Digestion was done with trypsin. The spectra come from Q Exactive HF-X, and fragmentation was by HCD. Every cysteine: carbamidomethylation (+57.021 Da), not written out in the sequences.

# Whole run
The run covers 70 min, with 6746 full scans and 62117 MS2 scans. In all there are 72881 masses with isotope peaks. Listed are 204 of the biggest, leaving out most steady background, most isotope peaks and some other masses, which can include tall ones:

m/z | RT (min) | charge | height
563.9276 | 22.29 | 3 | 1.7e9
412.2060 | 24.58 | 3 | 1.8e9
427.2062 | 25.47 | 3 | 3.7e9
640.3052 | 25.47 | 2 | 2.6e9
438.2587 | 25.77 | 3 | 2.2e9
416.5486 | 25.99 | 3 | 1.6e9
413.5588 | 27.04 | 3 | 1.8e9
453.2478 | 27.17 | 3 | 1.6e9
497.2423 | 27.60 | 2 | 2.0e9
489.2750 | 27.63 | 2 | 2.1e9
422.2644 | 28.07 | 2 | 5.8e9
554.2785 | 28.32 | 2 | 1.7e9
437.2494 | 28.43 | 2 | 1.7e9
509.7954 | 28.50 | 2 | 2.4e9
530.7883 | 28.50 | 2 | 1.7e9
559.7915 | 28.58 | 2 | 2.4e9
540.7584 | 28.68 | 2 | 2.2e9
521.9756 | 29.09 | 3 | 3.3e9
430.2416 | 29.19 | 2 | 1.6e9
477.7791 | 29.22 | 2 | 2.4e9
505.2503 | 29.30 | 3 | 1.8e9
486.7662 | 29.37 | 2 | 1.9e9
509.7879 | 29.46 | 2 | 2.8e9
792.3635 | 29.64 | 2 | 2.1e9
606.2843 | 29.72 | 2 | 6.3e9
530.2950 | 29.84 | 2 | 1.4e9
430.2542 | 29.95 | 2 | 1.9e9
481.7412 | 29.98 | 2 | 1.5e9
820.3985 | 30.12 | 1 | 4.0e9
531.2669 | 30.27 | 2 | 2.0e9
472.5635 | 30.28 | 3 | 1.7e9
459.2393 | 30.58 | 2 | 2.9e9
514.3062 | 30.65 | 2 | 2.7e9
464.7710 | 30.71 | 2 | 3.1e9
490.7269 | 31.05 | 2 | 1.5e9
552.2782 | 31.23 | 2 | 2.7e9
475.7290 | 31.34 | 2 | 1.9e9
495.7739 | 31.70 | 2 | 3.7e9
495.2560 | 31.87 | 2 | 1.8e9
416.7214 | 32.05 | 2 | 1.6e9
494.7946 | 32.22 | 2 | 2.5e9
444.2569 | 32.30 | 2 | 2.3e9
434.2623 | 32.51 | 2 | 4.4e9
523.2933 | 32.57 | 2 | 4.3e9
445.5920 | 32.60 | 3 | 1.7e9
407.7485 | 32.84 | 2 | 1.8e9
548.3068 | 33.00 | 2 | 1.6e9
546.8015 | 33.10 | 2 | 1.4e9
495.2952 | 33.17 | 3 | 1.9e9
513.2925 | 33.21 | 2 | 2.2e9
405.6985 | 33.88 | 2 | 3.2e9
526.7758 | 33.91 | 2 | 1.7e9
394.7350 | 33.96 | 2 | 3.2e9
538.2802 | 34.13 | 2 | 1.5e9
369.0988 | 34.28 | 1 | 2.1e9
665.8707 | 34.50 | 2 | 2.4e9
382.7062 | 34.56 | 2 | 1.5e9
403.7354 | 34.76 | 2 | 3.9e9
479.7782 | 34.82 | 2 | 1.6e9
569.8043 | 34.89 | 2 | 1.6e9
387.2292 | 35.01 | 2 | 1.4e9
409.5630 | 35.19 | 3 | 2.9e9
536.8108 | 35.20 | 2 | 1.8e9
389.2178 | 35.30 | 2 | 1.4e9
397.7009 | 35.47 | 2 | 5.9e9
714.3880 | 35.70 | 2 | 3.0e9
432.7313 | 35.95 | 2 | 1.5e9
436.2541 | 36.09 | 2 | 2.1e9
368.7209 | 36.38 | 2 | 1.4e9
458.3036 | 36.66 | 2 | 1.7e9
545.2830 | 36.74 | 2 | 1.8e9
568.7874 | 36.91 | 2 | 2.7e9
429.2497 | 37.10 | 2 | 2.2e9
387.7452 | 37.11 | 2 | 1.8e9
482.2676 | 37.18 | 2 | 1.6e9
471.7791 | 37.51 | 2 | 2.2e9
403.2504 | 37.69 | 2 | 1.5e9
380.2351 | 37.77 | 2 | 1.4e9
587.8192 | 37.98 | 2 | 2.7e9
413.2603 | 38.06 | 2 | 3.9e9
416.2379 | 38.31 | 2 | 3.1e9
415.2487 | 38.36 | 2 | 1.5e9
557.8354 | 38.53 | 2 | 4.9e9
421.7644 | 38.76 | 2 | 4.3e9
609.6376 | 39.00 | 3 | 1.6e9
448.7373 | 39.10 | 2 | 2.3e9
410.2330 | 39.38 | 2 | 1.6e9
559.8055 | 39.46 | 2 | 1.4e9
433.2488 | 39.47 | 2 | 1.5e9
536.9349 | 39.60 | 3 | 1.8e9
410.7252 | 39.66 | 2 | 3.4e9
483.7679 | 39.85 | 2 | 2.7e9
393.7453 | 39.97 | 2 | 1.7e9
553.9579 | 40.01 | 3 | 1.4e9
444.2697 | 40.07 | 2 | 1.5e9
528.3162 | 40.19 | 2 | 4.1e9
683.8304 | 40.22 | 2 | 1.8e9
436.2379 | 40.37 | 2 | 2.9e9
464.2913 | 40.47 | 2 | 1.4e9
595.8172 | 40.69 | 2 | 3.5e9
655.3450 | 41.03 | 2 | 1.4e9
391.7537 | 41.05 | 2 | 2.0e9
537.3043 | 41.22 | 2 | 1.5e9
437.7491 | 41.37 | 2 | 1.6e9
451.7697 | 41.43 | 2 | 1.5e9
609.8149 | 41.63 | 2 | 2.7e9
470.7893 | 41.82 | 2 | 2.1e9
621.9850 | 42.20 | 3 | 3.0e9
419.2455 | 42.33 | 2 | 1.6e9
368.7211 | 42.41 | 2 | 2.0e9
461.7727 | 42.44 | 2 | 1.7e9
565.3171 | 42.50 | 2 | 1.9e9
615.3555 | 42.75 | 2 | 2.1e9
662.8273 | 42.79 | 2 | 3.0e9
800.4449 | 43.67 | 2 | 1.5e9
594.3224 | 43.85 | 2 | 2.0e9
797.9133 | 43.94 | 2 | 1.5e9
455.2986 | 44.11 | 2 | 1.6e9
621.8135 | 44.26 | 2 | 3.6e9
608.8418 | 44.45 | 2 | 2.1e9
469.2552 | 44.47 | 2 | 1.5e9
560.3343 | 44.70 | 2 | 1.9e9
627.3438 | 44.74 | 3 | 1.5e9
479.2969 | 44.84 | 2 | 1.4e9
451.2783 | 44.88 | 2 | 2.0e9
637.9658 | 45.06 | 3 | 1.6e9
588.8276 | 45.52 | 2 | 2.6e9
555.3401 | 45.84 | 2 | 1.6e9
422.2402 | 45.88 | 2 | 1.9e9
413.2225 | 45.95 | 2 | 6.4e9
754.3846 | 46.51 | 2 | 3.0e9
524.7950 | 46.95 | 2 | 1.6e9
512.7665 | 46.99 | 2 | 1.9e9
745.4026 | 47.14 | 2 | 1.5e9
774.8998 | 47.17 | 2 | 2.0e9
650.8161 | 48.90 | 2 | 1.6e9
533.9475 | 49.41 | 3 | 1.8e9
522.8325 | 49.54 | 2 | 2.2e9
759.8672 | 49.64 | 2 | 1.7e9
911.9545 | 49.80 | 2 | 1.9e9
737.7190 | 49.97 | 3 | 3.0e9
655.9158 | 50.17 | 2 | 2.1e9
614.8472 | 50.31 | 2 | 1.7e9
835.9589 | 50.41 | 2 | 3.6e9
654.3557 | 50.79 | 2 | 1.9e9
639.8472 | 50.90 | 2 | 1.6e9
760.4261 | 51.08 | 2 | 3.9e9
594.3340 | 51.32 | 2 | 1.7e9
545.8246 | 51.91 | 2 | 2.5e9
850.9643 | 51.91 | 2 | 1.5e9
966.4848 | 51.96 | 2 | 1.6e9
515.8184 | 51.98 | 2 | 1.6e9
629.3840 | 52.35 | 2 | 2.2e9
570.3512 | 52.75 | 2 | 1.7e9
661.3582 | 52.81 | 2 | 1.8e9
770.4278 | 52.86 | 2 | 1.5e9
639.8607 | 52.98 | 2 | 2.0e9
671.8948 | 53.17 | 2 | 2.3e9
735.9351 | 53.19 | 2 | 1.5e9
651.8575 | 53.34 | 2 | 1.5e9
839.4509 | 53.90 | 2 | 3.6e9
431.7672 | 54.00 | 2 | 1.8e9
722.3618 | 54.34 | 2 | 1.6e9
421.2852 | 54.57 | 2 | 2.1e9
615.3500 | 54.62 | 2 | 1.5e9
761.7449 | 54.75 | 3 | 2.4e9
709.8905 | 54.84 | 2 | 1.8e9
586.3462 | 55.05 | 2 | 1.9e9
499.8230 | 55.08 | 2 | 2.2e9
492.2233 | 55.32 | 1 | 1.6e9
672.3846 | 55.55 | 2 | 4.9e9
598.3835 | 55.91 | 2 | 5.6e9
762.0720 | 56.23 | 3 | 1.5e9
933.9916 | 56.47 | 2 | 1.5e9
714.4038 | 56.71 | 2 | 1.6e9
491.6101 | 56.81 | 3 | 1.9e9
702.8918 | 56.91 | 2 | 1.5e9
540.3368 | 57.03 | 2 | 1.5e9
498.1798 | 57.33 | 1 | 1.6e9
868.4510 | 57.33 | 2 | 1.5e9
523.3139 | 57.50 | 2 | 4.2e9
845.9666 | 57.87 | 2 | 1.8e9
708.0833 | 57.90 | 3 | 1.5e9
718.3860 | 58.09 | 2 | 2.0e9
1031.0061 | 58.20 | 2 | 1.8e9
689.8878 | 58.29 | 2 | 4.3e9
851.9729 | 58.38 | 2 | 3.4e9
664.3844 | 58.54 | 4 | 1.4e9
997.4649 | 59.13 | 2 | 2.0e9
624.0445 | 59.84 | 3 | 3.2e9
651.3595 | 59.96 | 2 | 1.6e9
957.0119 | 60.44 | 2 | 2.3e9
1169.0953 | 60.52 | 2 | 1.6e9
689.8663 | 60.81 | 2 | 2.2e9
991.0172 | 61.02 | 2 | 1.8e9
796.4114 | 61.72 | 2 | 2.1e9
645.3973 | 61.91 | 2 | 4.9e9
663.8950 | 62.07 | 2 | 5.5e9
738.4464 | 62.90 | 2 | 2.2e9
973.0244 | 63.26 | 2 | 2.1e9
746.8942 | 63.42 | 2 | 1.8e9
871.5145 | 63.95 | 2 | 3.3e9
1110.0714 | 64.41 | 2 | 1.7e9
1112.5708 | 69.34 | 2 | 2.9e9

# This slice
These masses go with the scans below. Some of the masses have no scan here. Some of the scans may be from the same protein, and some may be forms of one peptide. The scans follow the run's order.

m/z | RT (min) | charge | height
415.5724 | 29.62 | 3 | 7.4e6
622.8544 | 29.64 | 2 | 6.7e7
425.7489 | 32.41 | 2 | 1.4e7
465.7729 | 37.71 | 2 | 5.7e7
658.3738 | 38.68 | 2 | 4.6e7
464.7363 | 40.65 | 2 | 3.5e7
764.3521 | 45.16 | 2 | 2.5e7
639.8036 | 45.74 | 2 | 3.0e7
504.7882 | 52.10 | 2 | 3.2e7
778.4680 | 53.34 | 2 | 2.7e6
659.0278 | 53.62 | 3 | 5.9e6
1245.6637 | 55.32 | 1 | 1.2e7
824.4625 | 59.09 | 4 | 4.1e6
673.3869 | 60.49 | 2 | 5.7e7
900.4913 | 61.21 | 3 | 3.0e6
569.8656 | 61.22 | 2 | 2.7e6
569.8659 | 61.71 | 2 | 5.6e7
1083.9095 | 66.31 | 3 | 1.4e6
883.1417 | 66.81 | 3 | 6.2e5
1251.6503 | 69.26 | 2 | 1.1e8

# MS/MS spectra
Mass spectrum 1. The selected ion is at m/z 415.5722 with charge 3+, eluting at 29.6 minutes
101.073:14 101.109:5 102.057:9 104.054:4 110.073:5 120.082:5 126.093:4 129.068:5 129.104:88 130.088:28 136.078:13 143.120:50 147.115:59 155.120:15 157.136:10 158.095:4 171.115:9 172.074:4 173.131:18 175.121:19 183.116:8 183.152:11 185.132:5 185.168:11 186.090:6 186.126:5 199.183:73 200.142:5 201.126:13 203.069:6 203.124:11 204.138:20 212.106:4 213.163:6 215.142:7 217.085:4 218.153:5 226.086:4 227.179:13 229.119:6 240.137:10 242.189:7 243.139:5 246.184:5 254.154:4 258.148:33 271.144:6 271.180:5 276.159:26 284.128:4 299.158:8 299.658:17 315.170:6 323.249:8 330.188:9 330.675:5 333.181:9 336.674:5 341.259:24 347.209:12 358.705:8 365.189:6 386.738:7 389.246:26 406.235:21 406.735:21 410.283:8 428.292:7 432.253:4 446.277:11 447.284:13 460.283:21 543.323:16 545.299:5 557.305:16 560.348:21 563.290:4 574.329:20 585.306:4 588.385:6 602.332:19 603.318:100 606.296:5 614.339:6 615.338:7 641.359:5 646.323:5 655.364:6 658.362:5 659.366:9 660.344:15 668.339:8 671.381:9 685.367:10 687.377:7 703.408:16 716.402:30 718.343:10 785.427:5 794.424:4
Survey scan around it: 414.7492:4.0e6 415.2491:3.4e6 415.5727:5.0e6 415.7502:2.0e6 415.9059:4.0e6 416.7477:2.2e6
Matched peaks: 147.115 y1 +K, 276.159 y2 +E, 389.246 y3 +L, 460.283 y4 +A, 574.329 y5 +N, 242.189 b2 +KL, 341.259 b3 +V, 428.292 b4 +S, 543.323 b5 +D, 671.381 b6 +Q, 785.427 b7 +N, 129.104 y1-H2O, 130.088 y1-NH3, 258.148 y2-H2O, 557.305 y5-NH3, 685.367 y6-NH3, 323.249 b3-H2O, 410.283 b4-H2O, 101.109 a1, 101.073 imm(Q), 102.057 imm(E)
Proposed peptide: KLVSDQNALEK
Probability: 99%
Not ruled out: nothing close
From: Putative competence-damage inducible protein (cinA, A0A7Z8G3Z2)

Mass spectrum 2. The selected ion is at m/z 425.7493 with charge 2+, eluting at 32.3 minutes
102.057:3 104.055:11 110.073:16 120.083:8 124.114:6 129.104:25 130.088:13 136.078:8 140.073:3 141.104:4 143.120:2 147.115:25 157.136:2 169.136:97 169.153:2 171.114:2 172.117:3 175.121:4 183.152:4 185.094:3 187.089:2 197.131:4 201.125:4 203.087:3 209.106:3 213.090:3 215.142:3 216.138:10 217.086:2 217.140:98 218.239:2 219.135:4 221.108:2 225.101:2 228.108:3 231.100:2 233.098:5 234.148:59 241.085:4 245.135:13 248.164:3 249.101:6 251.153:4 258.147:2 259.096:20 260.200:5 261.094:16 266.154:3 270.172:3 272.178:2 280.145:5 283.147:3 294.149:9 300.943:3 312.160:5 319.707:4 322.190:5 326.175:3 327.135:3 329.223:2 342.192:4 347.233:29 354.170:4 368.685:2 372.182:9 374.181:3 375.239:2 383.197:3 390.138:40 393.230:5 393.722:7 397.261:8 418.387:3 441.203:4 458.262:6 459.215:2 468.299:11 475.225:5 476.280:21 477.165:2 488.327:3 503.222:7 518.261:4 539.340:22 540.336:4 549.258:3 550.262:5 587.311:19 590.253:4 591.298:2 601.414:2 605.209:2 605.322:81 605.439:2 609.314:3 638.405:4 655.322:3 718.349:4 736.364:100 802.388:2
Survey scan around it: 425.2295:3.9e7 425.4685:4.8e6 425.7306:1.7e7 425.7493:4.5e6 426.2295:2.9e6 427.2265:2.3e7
Matched peaks: 147.115 y1 +K, 260.200 y2 +L, 397.261 y3 +H, 468.299 y4 +A, 539.340 y5 +A, 270.172 y5^2, 638.405 y6 +V, 319.707 y6^2, 213.090 b2 +[Gln->pyro-Glu]-QT, 312.160 b3 +V, 383.197 b4 +A, 591.298 b6 +AH, 129.104 y1-H2O, 130.088 y1-NH3, 294.149 b3-H2O, 185.094 a2, 110.073 imm(H)
Proposed peptide: [Gln->pyro-Glu]-QTVAAHLK
Probability: 90%
Not ruled out: nothing close
From: Putative competence-damage inducible protein (cinA, A0A7Z8G3Z2)
Further peaks fit a co-eluting peptide: IMEEISK, charge 2, m/z 425.23; its peaks: 234.148 y2, 245.135 b2, 347.233 y3, 374.181 b3, 476.280 y4, 503.222 b4, 605.322 y5, 736.364 y6

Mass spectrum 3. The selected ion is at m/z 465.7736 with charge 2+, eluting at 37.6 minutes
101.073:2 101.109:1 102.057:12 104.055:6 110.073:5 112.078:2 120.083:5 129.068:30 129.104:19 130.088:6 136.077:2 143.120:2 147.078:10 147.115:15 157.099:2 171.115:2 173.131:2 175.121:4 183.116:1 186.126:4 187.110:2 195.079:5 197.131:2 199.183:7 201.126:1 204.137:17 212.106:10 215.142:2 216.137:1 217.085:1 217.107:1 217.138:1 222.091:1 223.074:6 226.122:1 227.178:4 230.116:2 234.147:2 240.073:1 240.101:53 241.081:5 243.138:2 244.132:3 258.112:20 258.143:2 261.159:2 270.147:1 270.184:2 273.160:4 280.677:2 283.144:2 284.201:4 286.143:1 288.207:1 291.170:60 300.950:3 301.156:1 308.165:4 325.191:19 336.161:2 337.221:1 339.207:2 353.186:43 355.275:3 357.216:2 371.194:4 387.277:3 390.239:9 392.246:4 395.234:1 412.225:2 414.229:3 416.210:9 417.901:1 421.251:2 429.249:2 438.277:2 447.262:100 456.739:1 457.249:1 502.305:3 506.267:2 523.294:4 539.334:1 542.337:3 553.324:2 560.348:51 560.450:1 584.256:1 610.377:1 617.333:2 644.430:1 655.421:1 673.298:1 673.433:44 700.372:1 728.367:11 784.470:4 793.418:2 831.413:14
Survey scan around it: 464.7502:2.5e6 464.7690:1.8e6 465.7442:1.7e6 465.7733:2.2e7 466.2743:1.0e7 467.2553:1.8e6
Matched peaks: 147.115 y1 +K, 204.137 y2 +G, 291.170 y3 +S, 390.239 y4 +V, 447.262 y5 +G, 560.348 y6 +L, 280.677 y6^2, 673.433 y7 +L, 337.221 y7^2, 258.112 b2 +EQ, 371.194 b3 +L, 129.104 y1-H2O, 130.088 y1-NH3, 186.126 y2-H2O, 187.110 y2-NH3, 273.160 y3-H2O, 429.249 y5-H2O, 542.337 y6-H2O, 655.421 y7-H2O, 784.470 y8-NH3, 392.246 y8-H2O^2, 240.101 b2-H2O, 353.186 b3-H2O, 523.294 b5-H2O, 102.057 a1, 230.116 a2, 143.120 internal LG-CO, 157.099 internal GV, 171.115 internal LG, 199.183 internal LL-CO, 226.122 internal GVS-H2O, 227.178 internal LL, 244.132 internal GVS, 270.184 internal LGV, 284.201 internal LLG, 301.156 internal GVSG, 357.216 internal LGVS, 101.073 imm(Q), 101.109 imm(K)
Proposed peptide: EQLLGVSGK
Probability: 99%
Not ruled out: nothing close
From: Putative competence-damage inducible protein (cinA, A0A7Z8G3Z2)

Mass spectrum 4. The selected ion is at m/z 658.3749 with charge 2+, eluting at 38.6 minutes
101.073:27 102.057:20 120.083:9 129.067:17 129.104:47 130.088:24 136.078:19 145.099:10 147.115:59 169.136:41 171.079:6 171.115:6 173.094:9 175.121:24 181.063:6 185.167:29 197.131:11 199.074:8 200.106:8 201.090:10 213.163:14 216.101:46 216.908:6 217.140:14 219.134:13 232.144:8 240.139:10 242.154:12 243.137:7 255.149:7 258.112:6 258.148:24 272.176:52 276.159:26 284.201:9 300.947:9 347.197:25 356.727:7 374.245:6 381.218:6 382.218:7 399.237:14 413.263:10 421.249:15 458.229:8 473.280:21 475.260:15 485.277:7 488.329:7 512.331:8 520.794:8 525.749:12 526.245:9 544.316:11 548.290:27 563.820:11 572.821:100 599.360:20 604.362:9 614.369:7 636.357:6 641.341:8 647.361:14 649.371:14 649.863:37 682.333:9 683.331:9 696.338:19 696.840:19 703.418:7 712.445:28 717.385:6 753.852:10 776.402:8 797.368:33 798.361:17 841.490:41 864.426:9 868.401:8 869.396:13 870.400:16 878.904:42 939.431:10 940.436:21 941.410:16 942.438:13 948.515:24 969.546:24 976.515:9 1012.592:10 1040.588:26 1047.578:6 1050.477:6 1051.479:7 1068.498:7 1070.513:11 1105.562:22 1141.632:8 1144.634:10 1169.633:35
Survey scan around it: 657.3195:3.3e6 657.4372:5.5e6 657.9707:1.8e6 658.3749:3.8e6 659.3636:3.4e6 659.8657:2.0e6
Matched peaks: 147.115 y1 +K, 276.159 y2 +E, 347.197 y3 +A, 475.260 y4 +Q, 717.385 y6 +LE, 399.237 b3 +RLE, 599.360 b5 +TV, 712.445 b6 +L, 356.727 b6^2, 841.490 b7 +E, 421.249 b7^2, 969.546 b8 +Q, 485.277 b8^2, 1040.588 b9 +A, 520.794 b9^2, 1169.633 b10 +E, 129.104 y1-H2O, 130.088 y1-NH3, 258.148 y2-H2O, 458.229 y4-NH3, 1141.632 y10-H2O, 382.218 b3-NH3, 1012.592 a9, 649.371 parent-H2O^2, 649.863 parent-NH3^2, 101.073 imm(Q), 102.057 imm(E)
Proposed peptide: RLETVLEQAEK
Probability: 99%
Not ruled out: nothing close
From: Putative competence-damage inducible protein (cinA, A0A7Z8G3Z2)

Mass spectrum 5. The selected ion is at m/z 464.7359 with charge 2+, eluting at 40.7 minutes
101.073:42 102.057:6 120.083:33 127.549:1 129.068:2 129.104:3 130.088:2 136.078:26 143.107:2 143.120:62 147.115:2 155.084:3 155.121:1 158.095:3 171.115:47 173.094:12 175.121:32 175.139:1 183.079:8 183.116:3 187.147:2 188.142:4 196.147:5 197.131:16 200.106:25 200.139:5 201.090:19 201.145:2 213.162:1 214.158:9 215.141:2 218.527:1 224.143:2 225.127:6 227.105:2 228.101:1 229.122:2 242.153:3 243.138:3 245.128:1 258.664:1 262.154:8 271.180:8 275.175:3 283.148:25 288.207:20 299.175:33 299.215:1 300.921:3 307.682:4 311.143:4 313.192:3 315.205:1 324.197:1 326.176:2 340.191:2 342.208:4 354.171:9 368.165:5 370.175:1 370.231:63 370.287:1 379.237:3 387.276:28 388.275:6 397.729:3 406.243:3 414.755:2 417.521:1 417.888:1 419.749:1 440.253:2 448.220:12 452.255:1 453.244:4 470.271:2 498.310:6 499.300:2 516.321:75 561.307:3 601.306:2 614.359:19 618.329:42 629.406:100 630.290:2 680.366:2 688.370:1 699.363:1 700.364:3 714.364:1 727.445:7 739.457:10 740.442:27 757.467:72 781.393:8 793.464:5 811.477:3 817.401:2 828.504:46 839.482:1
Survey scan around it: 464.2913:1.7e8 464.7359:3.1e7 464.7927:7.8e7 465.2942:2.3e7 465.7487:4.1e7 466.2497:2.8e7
Matched peaks: 175.121 y1 +R, 262.154 y2 +S, 448.220 y4 +GE, 561.307 y5 +I, 618.329 y6 +G, 781.393 y7 +Y, 311.143 b2 +FY, 368.165 b3 +G, 158.095 y1-NH3, 245.128 y2-NH3, 601.306 y6-NH3, 283.148 a2, 102.057 imm(E), 120.083 imm(F), 136.078 imm(Y)
Proposed peptide: FYGIGESR
Probability: 99%
Not ruled out: nothing close
From: Putative competence-damage inducible protein (cinA, A0A7Z8G3Z2)
Further peaks fit a co-eluting peptide: VAQIEVIR, charge 2, m/z 464.29; its peaks: 171.115 b2, 288.207 y2, 299.175 b3, 387.276 y3, 516.321 y4, 629.406 y5, 757.467 y6, 828.504 y7

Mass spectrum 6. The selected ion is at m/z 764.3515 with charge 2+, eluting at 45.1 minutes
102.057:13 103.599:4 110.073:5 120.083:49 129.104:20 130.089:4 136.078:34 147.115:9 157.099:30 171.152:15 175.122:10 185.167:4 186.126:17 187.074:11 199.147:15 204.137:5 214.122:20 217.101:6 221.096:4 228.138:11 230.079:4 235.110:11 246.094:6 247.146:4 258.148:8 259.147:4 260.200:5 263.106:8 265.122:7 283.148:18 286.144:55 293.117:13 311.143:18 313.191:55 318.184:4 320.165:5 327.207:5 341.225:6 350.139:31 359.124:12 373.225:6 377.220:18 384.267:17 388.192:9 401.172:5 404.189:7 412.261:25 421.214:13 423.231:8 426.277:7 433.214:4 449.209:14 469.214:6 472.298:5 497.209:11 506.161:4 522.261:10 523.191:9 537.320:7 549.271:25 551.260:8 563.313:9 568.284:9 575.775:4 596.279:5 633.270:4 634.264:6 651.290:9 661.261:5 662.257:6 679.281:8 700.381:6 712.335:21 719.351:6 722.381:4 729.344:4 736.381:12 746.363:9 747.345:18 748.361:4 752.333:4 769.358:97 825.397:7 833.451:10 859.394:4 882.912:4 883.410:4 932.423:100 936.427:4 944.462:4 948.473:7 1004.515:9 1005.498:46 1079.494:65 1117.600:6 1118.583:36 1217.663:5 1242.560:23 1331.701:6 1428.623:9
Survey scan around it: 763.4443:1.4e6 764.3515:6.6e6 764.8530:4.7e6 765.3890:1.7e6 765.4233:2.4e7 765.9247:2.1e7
Matched peaks: 175.122 y1 +R, 377.220 y3 +TT, 549.271 y5 +GD, 712.335 y6 +Y, 769.358 y7 +G, 932.423 y8 +Y, 1079.494 y9 +F, 1242.560 y10 +Y, 1428.623 y12 +GE, 157.099 b2 +VG, 286.144 b3 +E, 449.209 b4 +Y, 596.279 b5 +F, 259.147 y2-NH3, 752.333 y7-NH3, 129.104 a2, 258.148 a3, 421.214 a4, 568.284 a5, 187.074 internal GE, 221.096 internal YG, 265.122 internal EY-CO, 283.148 internal YF-CO, 293.117 internal EY, 311.143 internal YF, 350.139 internal GEY, 497.209 internal GEYF, 102.057 imm(E), 120.083 imm(F), 136.078 imm(Y)
Proposed peptide: VGEYFYGYGDTTR
Probability: 99%
Not ruled out: nothing close
From: Putative competence-damage inducible protein (cinA, A0A7Z8G3Z2)

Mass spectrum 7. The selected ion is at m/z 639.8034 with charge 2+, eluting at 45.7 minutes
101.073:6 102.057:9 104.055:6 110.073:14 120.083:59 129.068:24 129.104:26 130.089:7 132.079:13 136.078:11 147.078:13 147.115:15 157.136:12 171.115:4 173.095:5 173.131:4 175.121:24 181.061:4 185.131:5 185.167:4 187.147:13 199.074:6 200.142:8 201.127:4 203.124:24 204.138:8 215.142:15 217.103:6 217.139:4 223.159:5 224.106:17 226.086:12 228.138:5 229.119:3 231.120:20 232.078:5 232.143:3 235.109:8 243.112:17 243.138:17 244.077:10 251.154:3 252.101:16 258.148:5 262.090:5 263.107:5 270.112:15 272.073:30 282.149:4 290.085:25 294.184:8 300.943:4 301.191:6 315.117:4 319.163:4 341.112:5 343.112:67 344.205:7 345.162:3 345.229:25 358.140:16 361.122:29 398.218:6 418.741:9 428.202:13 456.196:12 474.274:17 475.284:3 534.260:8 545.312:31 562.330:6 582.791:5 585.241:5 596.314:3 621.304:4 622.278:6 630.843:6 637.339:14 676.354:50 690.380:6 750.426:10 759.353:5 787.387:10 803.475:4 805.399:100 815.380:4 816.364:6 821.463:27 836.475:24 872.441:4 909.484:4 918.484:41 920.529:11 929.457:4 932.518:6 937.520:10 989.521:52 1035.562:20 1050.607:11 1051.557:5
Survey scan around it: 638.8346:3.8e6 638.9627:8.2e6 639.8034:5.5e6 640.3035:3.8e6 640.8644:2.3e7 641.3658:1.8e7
Matched peaks: 175.121 y1 +R, 345.229 y3 +GI, 474.274 y4 +E, 545.312 y5 +A, 676.354 y6 +M, 805.399 y7 +E, 918.484 y8 +I, 989.521 y9 +A, 290.085 b2 +EC, 361.122 b3 +A, 787.387 y7-H2O, 272.073 b2-H2O, 343.112 b3-H2O, 456.196 b4-H2O, 585.241 b5-H2O, 102.057 a1, 262.090 a2, 157.136 internal AI-CO, 171.115 internal GI, 185.131 internal AI, 215.142 internal IE-CO, 232.078 internal CA, 243.138 internal IE, 345.162 internal CAI, 104.055 imm(M)
Proposed peptide: ECAIEMAEGIR
Probability: 99%
Not ruled out: nothing close
From: Putative competence-damage inducible protein (cinA, A0A7Z8G3Z2)
Further peaks fit a co-eluting peptide: NQDVALYEIGR, charge 2, m/z 639.34; its peaks: 232.143 y2, 243.112 b2, 358.140 b3, 637.339 y5, 750.426 y6, 821.463 y7, 920.529 y8, 1035.562 y9

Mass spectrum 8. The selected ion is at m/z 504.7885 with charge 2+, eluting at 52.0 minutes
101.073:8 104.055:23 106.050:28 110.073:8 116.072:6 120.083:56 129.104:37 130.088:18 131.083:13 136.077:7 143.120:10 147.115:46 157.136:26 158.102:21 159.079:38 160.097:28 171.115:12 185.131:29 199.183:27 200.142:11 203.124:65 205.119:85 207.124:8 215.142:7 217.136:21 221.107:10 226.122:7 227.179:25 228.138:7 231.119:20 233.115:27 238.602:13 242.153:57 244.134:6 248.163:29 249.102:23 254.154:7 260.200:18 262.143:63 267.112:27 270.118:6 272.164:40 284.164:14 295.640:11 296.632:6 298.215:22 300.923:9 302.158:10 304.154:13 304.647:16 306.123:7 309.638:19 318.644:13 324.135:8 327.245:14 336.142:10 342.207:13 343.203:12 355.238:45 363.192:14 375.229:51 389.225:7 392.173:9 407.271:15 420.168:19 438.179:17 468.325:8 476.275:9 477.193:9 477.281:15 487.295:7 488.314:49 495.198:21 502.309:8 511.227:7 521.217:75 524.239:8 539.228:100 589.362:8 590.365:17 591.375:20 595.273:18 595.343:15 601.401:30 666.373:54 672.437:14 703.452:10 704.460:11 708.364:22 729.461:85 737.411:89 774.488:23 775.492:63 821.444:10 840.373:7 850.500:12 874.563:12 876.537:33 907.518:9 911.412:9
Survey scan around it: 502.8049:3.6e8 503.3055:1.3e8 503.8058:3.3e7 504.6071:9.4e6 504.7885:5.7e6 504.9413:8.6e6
Matched peaks: 147.115 y1 +K, 260.200 y2 +L, 407.271 y3 +F, 666.373 y6 +AGM, 737.411 y7 +A, 850.500 y8 +L, 907.518 y9 +G, 159.079 b2 +TG, 272.164 b3 +L, 343.203 b4 +A, 129.104 y1-H2O, 130.088 y1-NH3, 254.154 b3-H2O, 131.083 a2, 104.055 imm(M), 120.083 imm(F)
Proposed peptide: TGLAAGMFLK
Probability: 98%
Not ruled out: nothing close
From: Putative competence-damage inducible protein (cinA, A0A7Z8G3Z2)
Further peaks fit a co-eluting peptide: EHGNTPFGALLIDK, charge 3, m/z 504.61; its peaks: 262.143 y2, 267.112 b2, 324.135 b3, 375.229 y3, 438.179 b4, 488.314 y4, 539.228 b5, 601.401 y5, 672.437 y6, 729.461 y7, 840.373 b8, 911.412 b9

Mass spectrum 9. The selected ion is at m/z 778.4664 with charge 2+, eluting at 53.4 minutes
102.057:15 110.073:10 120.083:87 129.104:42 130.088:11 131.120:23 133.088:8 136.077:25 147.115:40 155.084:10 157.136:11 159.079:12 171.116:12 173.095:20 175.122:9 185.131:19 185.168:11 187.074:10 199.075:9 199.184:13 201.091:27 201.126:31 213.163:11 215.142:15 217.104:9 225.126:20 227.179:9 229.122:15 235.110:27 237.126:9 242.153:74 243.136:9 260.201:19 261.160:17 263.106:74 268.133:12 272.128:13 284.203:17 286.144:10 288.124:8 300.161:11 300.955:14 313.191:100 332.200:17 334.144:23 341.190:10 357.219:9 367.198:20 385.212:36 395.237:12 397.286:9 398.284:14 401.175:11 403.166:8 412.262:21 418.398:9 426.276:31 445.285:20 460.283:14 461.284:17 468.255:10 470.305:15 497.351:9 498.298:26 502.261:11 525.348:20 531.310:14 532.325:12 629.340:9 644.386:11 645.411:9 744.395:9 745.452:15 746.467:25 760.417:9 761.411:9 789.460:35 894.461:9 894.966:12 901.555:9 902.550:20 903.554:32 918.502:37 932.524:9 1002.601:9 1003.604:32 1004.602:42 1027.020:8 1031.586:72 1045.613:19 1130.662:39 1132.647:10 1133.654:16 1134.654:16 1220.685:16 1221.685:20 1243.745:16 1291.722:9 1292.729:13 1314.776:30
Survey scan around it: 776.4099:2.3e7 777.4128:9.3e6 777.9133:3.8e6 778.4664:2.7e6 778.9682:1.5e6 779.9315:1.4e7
Matched peaks: 147.115 y1 +K, 261.160 y2 +N, 332.200 y3 +A, 445.285 y4 +L, 645.411 y6 +TV, 789.460 y8 +GS, 395.237 y8^2, 918.502 y9 +E, 1031.586 y10 +I, 1130.662 y11 +V, 1243.745 y12 +L, 1314.776 y13 +A, 242.153 b2 +LQ, 313.191 b3 +A, 426.276 b4 +L, 525.348 b5 +V, 129.104 y1-H2O, 130.088 y1-NH3, 225.126 b2-NH3, 398.284 a4, 497.351 a5, 284.203 internal ALV, 300.161 internal IEG, 397.286 internal ALVI, 412.262 internal QALV, 102.057 imm(E)
Proposed peptide: LQALVIEGSTVLANK
Probability: 99%
Not ruled out: nothing close
From: Putative competence-damage inducible protein (cinA, A0A7Z8G3Z2)

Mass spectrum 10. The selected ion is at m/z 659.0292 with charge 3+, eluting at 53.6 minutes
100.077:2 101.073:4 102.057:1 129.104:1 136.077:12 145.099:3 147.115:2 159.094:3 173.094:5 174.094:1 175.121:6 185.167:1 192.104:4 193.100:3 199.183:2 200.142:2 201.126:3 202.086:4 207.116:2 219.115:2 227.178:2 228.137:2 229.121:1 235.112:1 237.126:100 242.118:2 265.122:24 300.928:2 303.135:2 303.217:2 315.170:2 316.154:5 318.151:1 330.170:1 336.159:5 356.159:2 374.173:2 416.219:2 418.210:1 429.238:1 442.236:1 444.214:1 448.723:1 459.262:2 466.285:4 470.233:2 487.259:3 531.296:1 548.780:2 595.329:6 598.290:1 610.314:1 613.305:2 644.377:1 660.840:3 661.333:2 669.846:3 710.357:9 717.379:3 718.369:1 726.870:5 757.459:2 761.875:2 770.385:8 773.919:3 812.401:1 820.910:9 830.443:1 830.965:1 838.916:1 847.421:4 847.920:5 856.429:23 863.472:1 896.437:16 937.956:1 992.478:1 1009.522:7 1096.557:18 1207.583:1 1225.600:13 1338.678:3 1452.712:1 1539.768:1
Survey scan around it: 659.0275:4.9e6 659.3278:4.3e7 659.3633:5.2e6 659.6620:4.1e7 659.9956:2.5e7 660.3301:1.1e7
Matched peaks: 147.115 y1 +K, 992.478 y9, 610.314 y12^2 +GGL, 660.840 y13^2 +T, 717.379 y14^2 +L, 773.919 y15^2 +I, 316.154 b3 +SDL, 429.238 b4 +I, 129.104 y1-H2O
Proposed peptide: SDLIILTGGLGPTKDDMTK
Probability: 85%
Not ruled out: nothing close
From: Putative competence-damage inducible protein (cinA, A0A7Z8G3Z2)

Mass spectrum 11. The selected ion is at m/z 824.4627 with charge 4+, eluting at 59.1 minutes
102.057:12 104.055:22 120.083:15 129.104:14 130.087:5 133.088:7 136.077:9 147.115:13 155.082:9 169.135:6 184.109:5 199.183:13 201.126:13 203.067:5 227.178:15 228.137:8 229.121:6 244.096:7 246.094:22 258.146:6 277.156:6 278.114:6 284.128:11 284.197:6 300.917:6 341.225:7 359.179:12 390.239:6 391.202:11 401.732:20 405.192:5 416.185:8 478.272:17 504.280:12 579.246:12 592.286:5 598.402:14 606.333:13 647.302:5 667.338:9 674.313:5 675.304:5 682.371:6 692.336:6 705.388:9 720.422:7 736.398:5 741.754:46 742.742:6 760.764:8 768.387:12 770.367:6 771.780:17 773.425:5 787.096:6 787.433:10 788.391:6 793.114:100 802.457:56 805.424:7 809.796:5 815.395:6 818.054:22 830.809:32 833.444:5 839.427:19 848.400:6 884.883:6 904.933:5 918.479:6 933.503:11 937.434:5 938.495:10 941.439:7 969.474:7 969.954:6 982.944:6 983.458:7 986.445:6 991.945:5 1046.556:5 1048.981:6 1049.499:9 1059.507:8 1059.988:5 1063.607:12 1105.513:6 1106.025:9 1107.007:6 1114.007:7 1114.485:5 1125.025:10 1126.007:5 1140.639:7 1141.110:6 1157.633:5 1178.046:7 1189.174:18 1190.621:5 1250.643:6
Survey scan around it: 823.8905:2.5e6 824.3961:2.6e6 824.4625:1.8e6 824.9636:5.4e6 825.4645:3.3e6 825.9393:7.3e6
Matched peaks: 147.115 y1 +K, 598.402 y5, 1063.607 y18^2, 741.754 y19^3 +P, 1140.639 y20^2 +G, 760.764 y20^3, 1189.174 y21^2 +P, 793.114 y21^3, 830.809 y22^3 +L, 203.067 b2 +DS, 416.185 b4 +VN, 579.246 b5 +Y, 692.336 b6 +L, 805.424 b7 +L, 129.104 y1-H2O, 130.087 y1-NH3, 258.146 y2-NH3, 284.128 b3-H2O, 674.313 b6-H2O, 675.304 b6-NH3, 788.391 b7-NH3, 391.202 internal NYL, 102.057 imm(E), 104.055 imm(M), 120.083 imm(F), 136.077 imm(Y)
Proposed peptide: DSVNYLLLPGPPNELKPM[Oxidation]FLNEAKPLLQK
Probability: 90%
Not ruled out: nothing close
From: Putative competence-damage inducible protein (cinA, A0A7Z8G3Z2)
Further peaks fit a co-eluting peptide: DIDFLFEHQHQWGDLTNEEVATYVEEK, charge 4, m/z 823.89; its peaks: 229.121 b2, 667.338 y5, 768.387 y6, 839.427 y7, 938.495 y8

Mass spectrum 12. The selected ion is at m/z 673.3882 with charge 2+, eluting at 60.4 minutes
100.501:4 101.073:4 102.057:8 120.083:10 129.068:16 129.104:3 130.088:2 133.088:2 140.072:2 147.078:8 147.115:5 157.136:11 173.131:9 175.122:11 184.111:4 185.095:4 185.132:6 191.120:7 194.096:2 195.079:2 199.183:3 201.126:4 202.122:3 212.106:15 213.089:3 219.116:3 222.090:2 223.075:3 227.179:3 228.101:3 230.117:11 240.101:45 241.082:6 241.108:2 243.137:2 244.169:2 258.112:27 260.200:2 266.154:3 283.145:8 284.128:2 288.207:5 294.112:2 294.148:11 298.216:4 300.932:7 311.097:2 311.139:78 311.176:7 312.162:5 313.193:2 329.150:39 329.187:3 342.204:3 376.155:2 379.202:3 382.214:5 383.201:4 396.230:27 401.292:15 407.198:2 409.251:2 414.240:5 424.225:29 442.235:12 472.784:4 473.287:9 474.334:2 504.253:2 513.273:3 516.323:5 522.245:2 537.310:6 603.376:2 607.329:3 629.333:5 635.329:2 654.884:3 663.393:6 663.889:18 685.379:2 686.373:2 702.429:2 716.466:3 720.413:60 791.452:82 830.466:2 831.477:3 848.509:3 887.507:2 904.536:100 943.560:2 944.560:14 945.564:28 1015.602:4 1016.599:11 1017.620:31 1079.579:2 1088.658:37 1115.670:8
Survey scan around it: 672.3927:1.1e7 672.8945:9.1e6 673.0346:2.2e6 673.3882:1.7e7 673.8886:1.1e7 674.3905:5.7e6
Matched peaks: 175.122 y1 +R, 288.207 y2 +I, 401.292 y3 +L, 516.323 y4 +D, 663.393 y5 +F, 720.413 y6 +G, 791.452 y7 +A, 396.230 y7^2, 904.536 y8 +L, 1017.620 y9 +I, 1088.658 y10 +A, 258.112 b2 +EQ, 329.150 b3 +A, 442.235 b4 +I, 887.507 y8-NH3, 240.101 b2-H2O, 241.082 b2-NH3, 311.139 b3-H2O, 424.225 b4-H2O, 537.310 b5-H2O, 102.057 a1, 230.117 a2, 414.240 a4, 129.068 internal AG, 157.136 internal AI-CO, 185.132 internal AI, 199.183 internal IL-CO, 227.179 internal IL, 298.216 internal AIL, 313.193 internal QAI, 342.204 internal DLI, 101.073 imm(Q), 120.083 imm(F)
Proposed peptide: EQAILAGFDLIR
Probability: 99%
Not ruled out: nothing close
From: Putative competence-damage inducible protein (cinA, A0A7Z8G3Z2)
Further peaks fit a co-eluting peptide: QTVAPMLETLLK, charge 2, m/z 672.39; its peaks: 147.115 y1, 260.200 y2, 329.187 b3, 474.334 y4, 603.376 y5, 716.466 y6, 944.560 y8, 1015.602 y9

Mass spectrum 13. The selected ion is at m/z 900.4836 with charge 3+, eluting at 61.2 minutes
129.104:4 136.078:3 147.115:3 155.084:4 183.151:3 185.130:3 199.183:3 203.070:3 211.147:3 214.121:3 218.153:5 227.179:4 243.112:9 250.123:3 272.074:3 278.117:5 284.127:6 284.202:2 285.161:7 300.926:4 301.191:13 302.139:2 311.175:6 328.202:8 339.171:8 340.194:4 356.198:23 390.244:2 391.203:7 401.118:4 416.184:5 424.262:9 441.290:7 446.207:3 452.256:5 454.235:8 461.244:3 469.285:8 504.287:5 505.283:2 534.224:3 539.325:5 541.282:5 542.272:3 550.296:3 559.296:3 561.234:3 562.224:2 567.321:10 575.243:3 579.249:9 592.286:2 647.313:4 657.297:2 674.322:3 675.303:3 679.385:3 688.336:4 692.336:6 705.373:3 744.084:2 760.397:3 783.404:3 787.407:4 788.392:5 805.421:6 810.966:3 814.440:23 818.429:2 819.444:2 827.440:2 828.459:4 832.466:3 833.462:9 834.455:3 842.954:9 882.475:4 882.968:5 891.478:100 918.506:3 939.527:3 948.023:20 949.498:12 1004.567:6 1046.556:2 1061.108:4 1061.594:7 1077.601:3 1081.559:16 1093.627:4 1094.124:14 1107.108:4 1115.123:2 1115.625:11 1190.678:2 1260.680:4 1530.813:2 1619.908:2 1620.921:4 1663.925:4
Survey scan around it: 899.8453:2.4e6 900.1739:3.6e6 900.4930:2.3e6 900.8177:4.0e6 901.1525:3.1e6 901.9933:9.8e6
Compared with scan 11, this peptide measures about 595.39 Da lighter. Recurring here: scan 11's b2, b4, b5, b6, b7 and y1. Shifted by that mass, divided by the ion's charge: that scan's y20^2 to 842.954 (y15^2 here), y21^2 to 891.478 (y16^2 here).
Matched peaks: 147.115 y1 +K, 218.153 y2 +A, 461.244 y4 +NE, 949.498 y8, 1077.601 y9 +K, 1190.678 y10 +L, 1530.813 y13 +PNE, 814.440 y14^2 +P, 842.954 y15^2 +G, 891.478 y16^2 +P, 948.023 y17^2 +L, 1004.567 y18^2 +L, 1061.108 y19^2 +L, 203.070 b2 +DS, 302.139 b3 +V, 416.184 b4 +N, 579.249 b5 +Y, 692.336 b6 +L, 805.421 b7 +L, 918.506 b8 +L, 129.104 y1-H2O, 882.475 y16-H2O^2, 882.968 y16-NH3^2, 284.127 b3-H2O, 561.234 b5-H2O, 562.224 b5-NH3, 674.322 b6-H2O, 675.303 b6-NH3, 787.407 b7-H2O, 788.392 b7-NH3, 155.084 internal PG, 183.151 internal LP-CO, 199.183 internal LL-CO, 211.147 internal LP, 214.121 internal VN, 227.179 internal LL, 250.123 internal NY-CO, 278.117 internal NY, 390.244 internal YLL, 391.203 internal NYL, 454.235 internal PNEL, 504.287 internal NYLL, 679.385 internal PPNELK, 136.078 imm(Y)
Proposed peptide: DSVNYLLLPGPPNELKPMFLNEAK
Probability: 99%
Not ruled out: nothing close
From: Putative competence-damage inducible protein (cinA, A0A7Z8G3Z2)

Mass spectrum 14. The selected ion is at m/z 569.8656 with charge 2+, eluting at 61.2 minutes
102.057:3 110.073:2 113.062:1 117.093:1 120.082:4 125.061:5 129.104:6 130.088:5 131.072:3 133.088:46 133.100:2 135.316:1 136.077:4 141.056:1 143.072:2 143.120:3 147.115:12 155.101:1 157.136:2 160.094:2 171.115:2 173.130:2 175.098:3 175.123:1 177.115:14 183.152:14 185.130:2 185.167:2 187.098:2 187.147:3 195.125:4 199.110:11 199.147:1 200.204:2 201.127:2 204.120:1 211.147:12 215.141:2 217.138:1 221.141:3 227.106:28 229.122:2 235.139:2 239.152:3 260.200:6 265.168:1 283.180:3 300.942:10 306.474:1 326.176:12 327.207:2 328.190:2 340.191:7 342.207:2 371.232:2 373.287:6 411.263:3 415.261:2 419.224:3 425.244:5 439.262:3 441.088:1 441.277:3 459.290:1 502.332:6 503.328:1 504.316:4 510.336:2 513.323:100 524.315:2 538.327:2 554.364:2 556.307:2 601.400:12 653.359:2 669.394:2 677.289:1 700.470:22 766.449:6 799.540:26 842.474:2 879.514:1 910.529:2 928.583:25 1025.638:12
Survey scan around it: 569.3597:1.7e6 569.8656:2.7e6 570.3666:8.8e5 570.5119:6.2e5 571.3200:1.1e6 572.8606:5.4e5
Matched peaks: 147.115 y1 +K, 260.200 y2 +L, 373.287 y3 +L, 502.332 y4 +E, 601.400 y5 +V, 700.470 y6 +V, 799.540 y7 +V, 928.583 y8 +E, 1025.638 y9 +P, 513.323 y9^2, 211.147 b2 +LP, 340.191 b3 +E, 439.262 b4 +V, 538.327 b5 +V, 766.449 b7 +VE, 129.104 y1-H2O, 130.088 y1-NH3, 504.316 y9-H2O^2, 183.152 a2, 411.263 a4, 510.336 a5, 199.110 internal PE-CO, 199.147 internal VV, 201.127 internal EV-CO, 227.106 internal PE, 229.122 internal EV, 326.176 internal PEV, 328.190 internal EVV, 342.207 internal VEL, 425.244 internal PEVV, 441.277 internal VVEL, 524.315 internal PEVVV, 653.359 internal PEVVVE, 102.057 imm(E)
Proposed peptide: LPEVVVELLK
Probability: 99%
Not ruled out: nothing close
From: Putative competence-damage inducible protein (cinA, A0A7Z8G3Z2)

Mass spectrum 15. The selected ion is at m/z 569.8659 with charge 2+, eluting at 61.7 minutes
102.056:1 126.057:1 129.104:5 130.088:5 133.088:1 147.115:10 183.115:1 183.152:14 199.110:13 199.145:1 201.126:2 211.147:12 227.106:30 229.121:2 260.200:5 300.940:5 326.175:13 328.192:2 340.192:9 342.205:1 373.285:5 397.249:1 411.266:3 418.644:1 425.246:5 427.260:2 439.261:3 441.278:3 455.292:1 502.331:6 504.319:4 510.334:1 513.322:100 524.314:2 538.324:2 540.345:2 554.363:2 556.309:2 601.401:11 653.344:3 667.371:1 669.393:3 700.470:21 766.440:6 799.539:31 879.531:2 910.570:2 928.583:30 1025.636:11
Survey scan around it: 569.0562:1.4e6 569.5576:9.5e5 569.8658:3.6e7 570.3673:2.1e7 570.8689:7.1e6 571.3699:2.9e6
Same precursor as scan 14 and at about the same time. Shared peaks include scan 14's y3, y4, y5, y6, y7, y8, y9 and y9^2.
Matched peaks: 147.115 y1 +K, 260.200 y2 +L, 373.285 y3 +L, 502.331 y4 +E, 601.401 y5 +V, 700.470 y6 +V, 799.539 y7 +V, 928.583 y8 +E, 1025.636 y9 +P, 513.322 y9^2, 211.147 b2 +LP, 340.192 b3 +E, 439.261 b4 +V, 766.440 b7 +VVE, 879.531 b8 +L, 129.104 y1-H2O, 130.088 y1-NH3, 910.570 y8-H2O, 504.319 y9-H2O^2, 183.152 a2, 411.266 a4, 199.110 internal PE-CO, 199.145 internal VV, 201.126 internal EV-CO, 227.106 internal PE, 229.121 internal EV, 326.175 internal PEV, 328.192 internal EVV, 342.205 internal VEL, 425.246 internal PEVV, 427.260 internal EVVV, 441.278 internal VVEL, 455.292 internal VELL, 524.314 internal PEVVV, 102.056 imm(E)
Proposed peptide: LPEVVVELLK
Probability: 99%
Not ruled out: nothing close
From: Putative competence-damage inducible protein (cinA, A0A7Z8G3Z2)

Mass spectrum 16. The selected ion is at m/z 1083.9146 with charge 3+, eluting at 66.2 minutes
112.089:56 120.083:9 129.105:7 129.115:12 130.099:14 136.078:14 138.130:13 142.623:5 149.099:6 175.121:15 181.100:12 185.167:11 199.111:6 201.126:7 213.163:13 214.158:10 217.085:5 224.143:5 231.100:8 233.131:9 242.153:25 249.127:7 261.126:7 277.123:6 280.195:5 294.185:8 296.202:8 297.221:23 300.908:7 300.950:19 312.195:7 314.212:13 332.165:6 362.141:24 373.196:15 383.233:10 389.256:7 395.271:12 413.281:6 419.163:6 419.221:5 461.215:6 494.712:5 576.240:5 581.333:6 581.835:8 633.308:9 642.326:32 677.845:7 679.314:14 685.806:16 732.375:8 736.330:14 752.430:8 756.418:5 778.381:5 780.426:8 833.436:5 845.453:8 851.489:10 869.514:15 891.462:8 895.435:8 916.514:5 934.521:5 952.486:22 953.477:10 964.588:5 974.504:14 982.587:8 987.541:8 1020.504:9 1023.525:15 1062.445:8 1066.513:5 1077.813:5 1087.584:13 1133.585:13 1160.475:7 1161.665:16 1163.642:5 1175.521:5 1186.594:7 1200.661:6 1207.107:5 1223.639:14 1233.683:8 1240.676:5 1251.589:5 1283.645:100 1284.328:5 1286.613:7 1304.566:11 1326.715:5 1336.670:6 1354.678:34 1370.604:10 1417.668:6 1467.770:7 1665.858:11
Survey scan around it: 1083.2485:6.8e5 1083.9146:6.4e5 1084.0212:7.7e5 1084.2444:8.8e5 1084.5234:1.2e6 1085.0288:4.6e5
Matched peaks: 175.121 y1 +R, 389.256 y3 +TL, 780.426 y6 +YEV, 952.486 y8 +GD, 1023.525 y9 +A, 1186.594 y10 +Y, 1283.645 y11 +P, 642.326 y11^2, 1354.678 y12 +A, 677.845 y12^2, 1467.770 y13 +L, 1665.858 y15 +PT, 833.436 y15^2, 213.163 b2 +LV, 314.212 b3 +T, 413.281 b4 +V, 756.418 b7 +LDD, 869.514 b8 +L, 982.587 b9 +I, 1240.676 b11 +EE, 1336.670 y12-H2O, 296.202 b3-H2O, 395.271 b4-H2O, 851.489 b8-H2O, 964.588 b9-H2O, 185.167 a2, 294.185 internal PTL-H2O, 312.195 internal PTL, 332.165 internal APY, 383.233 internal PTLA, 112.089 imm(R-NH3), 129.115 imm(R), 136.078 imm(Y)
Proposed peptide: LVTVLDDLIEEQTNPTLAPYAGDYEVTLR with an M+1 precursor
Probability: 95%
Not ruled out: nothing close
From: Putative competence-damage inducible protein (cinA, A0A7Z8G3Z2)

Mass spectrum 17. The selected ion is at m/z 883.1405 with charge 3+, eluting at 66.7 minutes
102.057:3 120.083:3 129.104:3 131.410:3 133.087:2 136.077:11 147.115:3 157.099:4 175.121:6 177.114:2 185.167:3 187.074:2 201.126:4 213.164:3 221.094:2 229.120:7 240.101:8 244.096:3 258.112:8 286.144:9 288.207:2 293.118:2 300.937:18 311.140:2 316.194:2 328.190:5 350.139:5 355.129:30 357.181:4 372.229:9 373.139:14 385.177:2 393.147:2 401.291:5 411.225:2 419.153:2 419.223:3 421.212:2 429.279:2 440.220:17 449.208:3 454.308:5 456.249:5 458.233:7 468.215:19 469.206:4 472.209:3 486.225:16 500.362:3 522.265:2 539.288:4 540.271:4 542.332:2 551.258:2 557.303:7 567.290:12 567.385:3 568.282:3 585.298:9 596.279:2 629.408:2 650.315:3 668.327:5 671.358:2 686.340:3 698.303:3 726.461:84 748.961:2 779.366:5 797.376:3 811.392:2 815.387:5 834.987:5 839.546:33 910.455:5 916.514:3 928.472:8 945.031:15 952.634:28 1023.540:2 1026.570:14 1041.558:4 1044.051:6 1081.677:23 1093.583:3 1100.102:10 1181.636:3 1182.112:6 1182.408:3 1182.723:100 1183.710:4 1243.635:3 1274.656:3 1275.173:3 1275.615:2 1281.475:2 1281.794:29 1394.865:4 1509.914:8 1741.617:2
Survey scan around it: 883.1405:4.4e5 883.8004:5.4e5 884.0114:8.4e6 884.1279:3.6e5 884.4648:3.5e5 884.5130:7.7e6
Compared with scan 6, this peptide measures about 1119.71 Da heavier. The peaks in common include scan 6's b2, b3, b4 and b5.
Matched peaks: 147.115 y1 +K, 748.961 y13^2, 834.987 y15^2 +GD, 916.514 y16^2 +Y, 945.031 y17^2 +G, 1026.570 y18^2 +Y, 1100.102 y19^2 +F, 1181.636 y20^2 +Y, 1274.656 y22^2 +GE, 157.099 b2 +VG, 286.144 b3 +E, 449.208 b4 +Y, 596.279 b5 +F, 129.104 a2, 421.212 a4, 568.282 a5, 102.057 imm(E), 120.083 imm(F), 136.077 imm(Y)
Proposed peptide: VGEYFYGYGDTTRLPEVVVELLK
Probability: 90%
Not ruled out: nothing close
From: Putative competence-damage inducible protein (cinA, A0A7Z8G3Z2)

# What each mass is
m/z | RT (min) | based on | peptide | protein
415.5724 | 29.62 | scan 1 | KLVSDQNALEK | cinA
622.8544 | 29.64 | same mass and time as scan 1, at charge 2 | KLVSDQNALEK | cinA
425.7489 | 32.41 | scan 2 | [Gln->pyro-Glu]-QTVAAHLK | cinA
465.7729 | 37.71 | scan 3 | EQLLGVSGK | cinA
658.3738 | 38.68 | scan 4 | RLETVLEQAEK | cinA
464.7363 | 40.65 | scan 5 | FYGIGESR | cinA
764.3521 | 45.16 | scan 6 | VGEYFYGYGDTTR | cinA
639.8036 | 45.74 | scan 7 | ECAIEMAEGIR | cinA
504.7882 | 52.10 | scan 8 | TGLAAGMFLK | cinA
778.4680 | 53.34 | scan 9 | LQALVIEGSTVLANK | cinA
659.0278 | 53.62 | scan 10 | SDLIILTGGLGPTKDDMTK | cinA
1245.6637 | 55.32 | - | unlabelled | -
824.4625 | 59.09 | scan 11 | DSVNYLLLPGPPNELKPM[Oxidation]FLNEAKPLLQK | cinA
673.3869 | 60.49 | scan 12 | EQAILAGFDLIR | cinA
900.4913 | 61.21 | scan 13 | DSVNYLLLPGPPNELKPMFLNEAK | cinA
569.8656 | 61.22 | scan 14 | LPEVVVELLK | cinA
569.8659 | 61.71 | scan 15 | LPEVVVELLK | cinA
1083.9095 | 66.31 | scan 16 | LVTVLDDLIEEQTNPTLAPYAGDYEVTLR with an M+1 precursor | cinA
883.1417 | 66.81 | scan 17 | VGEYFYGYGDTTRLPEVVVELLK | cinA
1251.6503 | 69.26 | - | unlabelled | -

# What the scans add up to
- Scans 1, 2, 3, 4, 5, 6, 7, 8, 9, 10, 11, 12, 13, 14, 15, 16 and 17: 16 peptides of Putative competence-damage inducible protein (cinA, A0A7Z8G3Z2). These scans cover residues 48-58, 60-86, 88-98, 116-140, 142-170, 185-221, 247-269, 313-321, 332-342 and 397-408 of its 420 residues.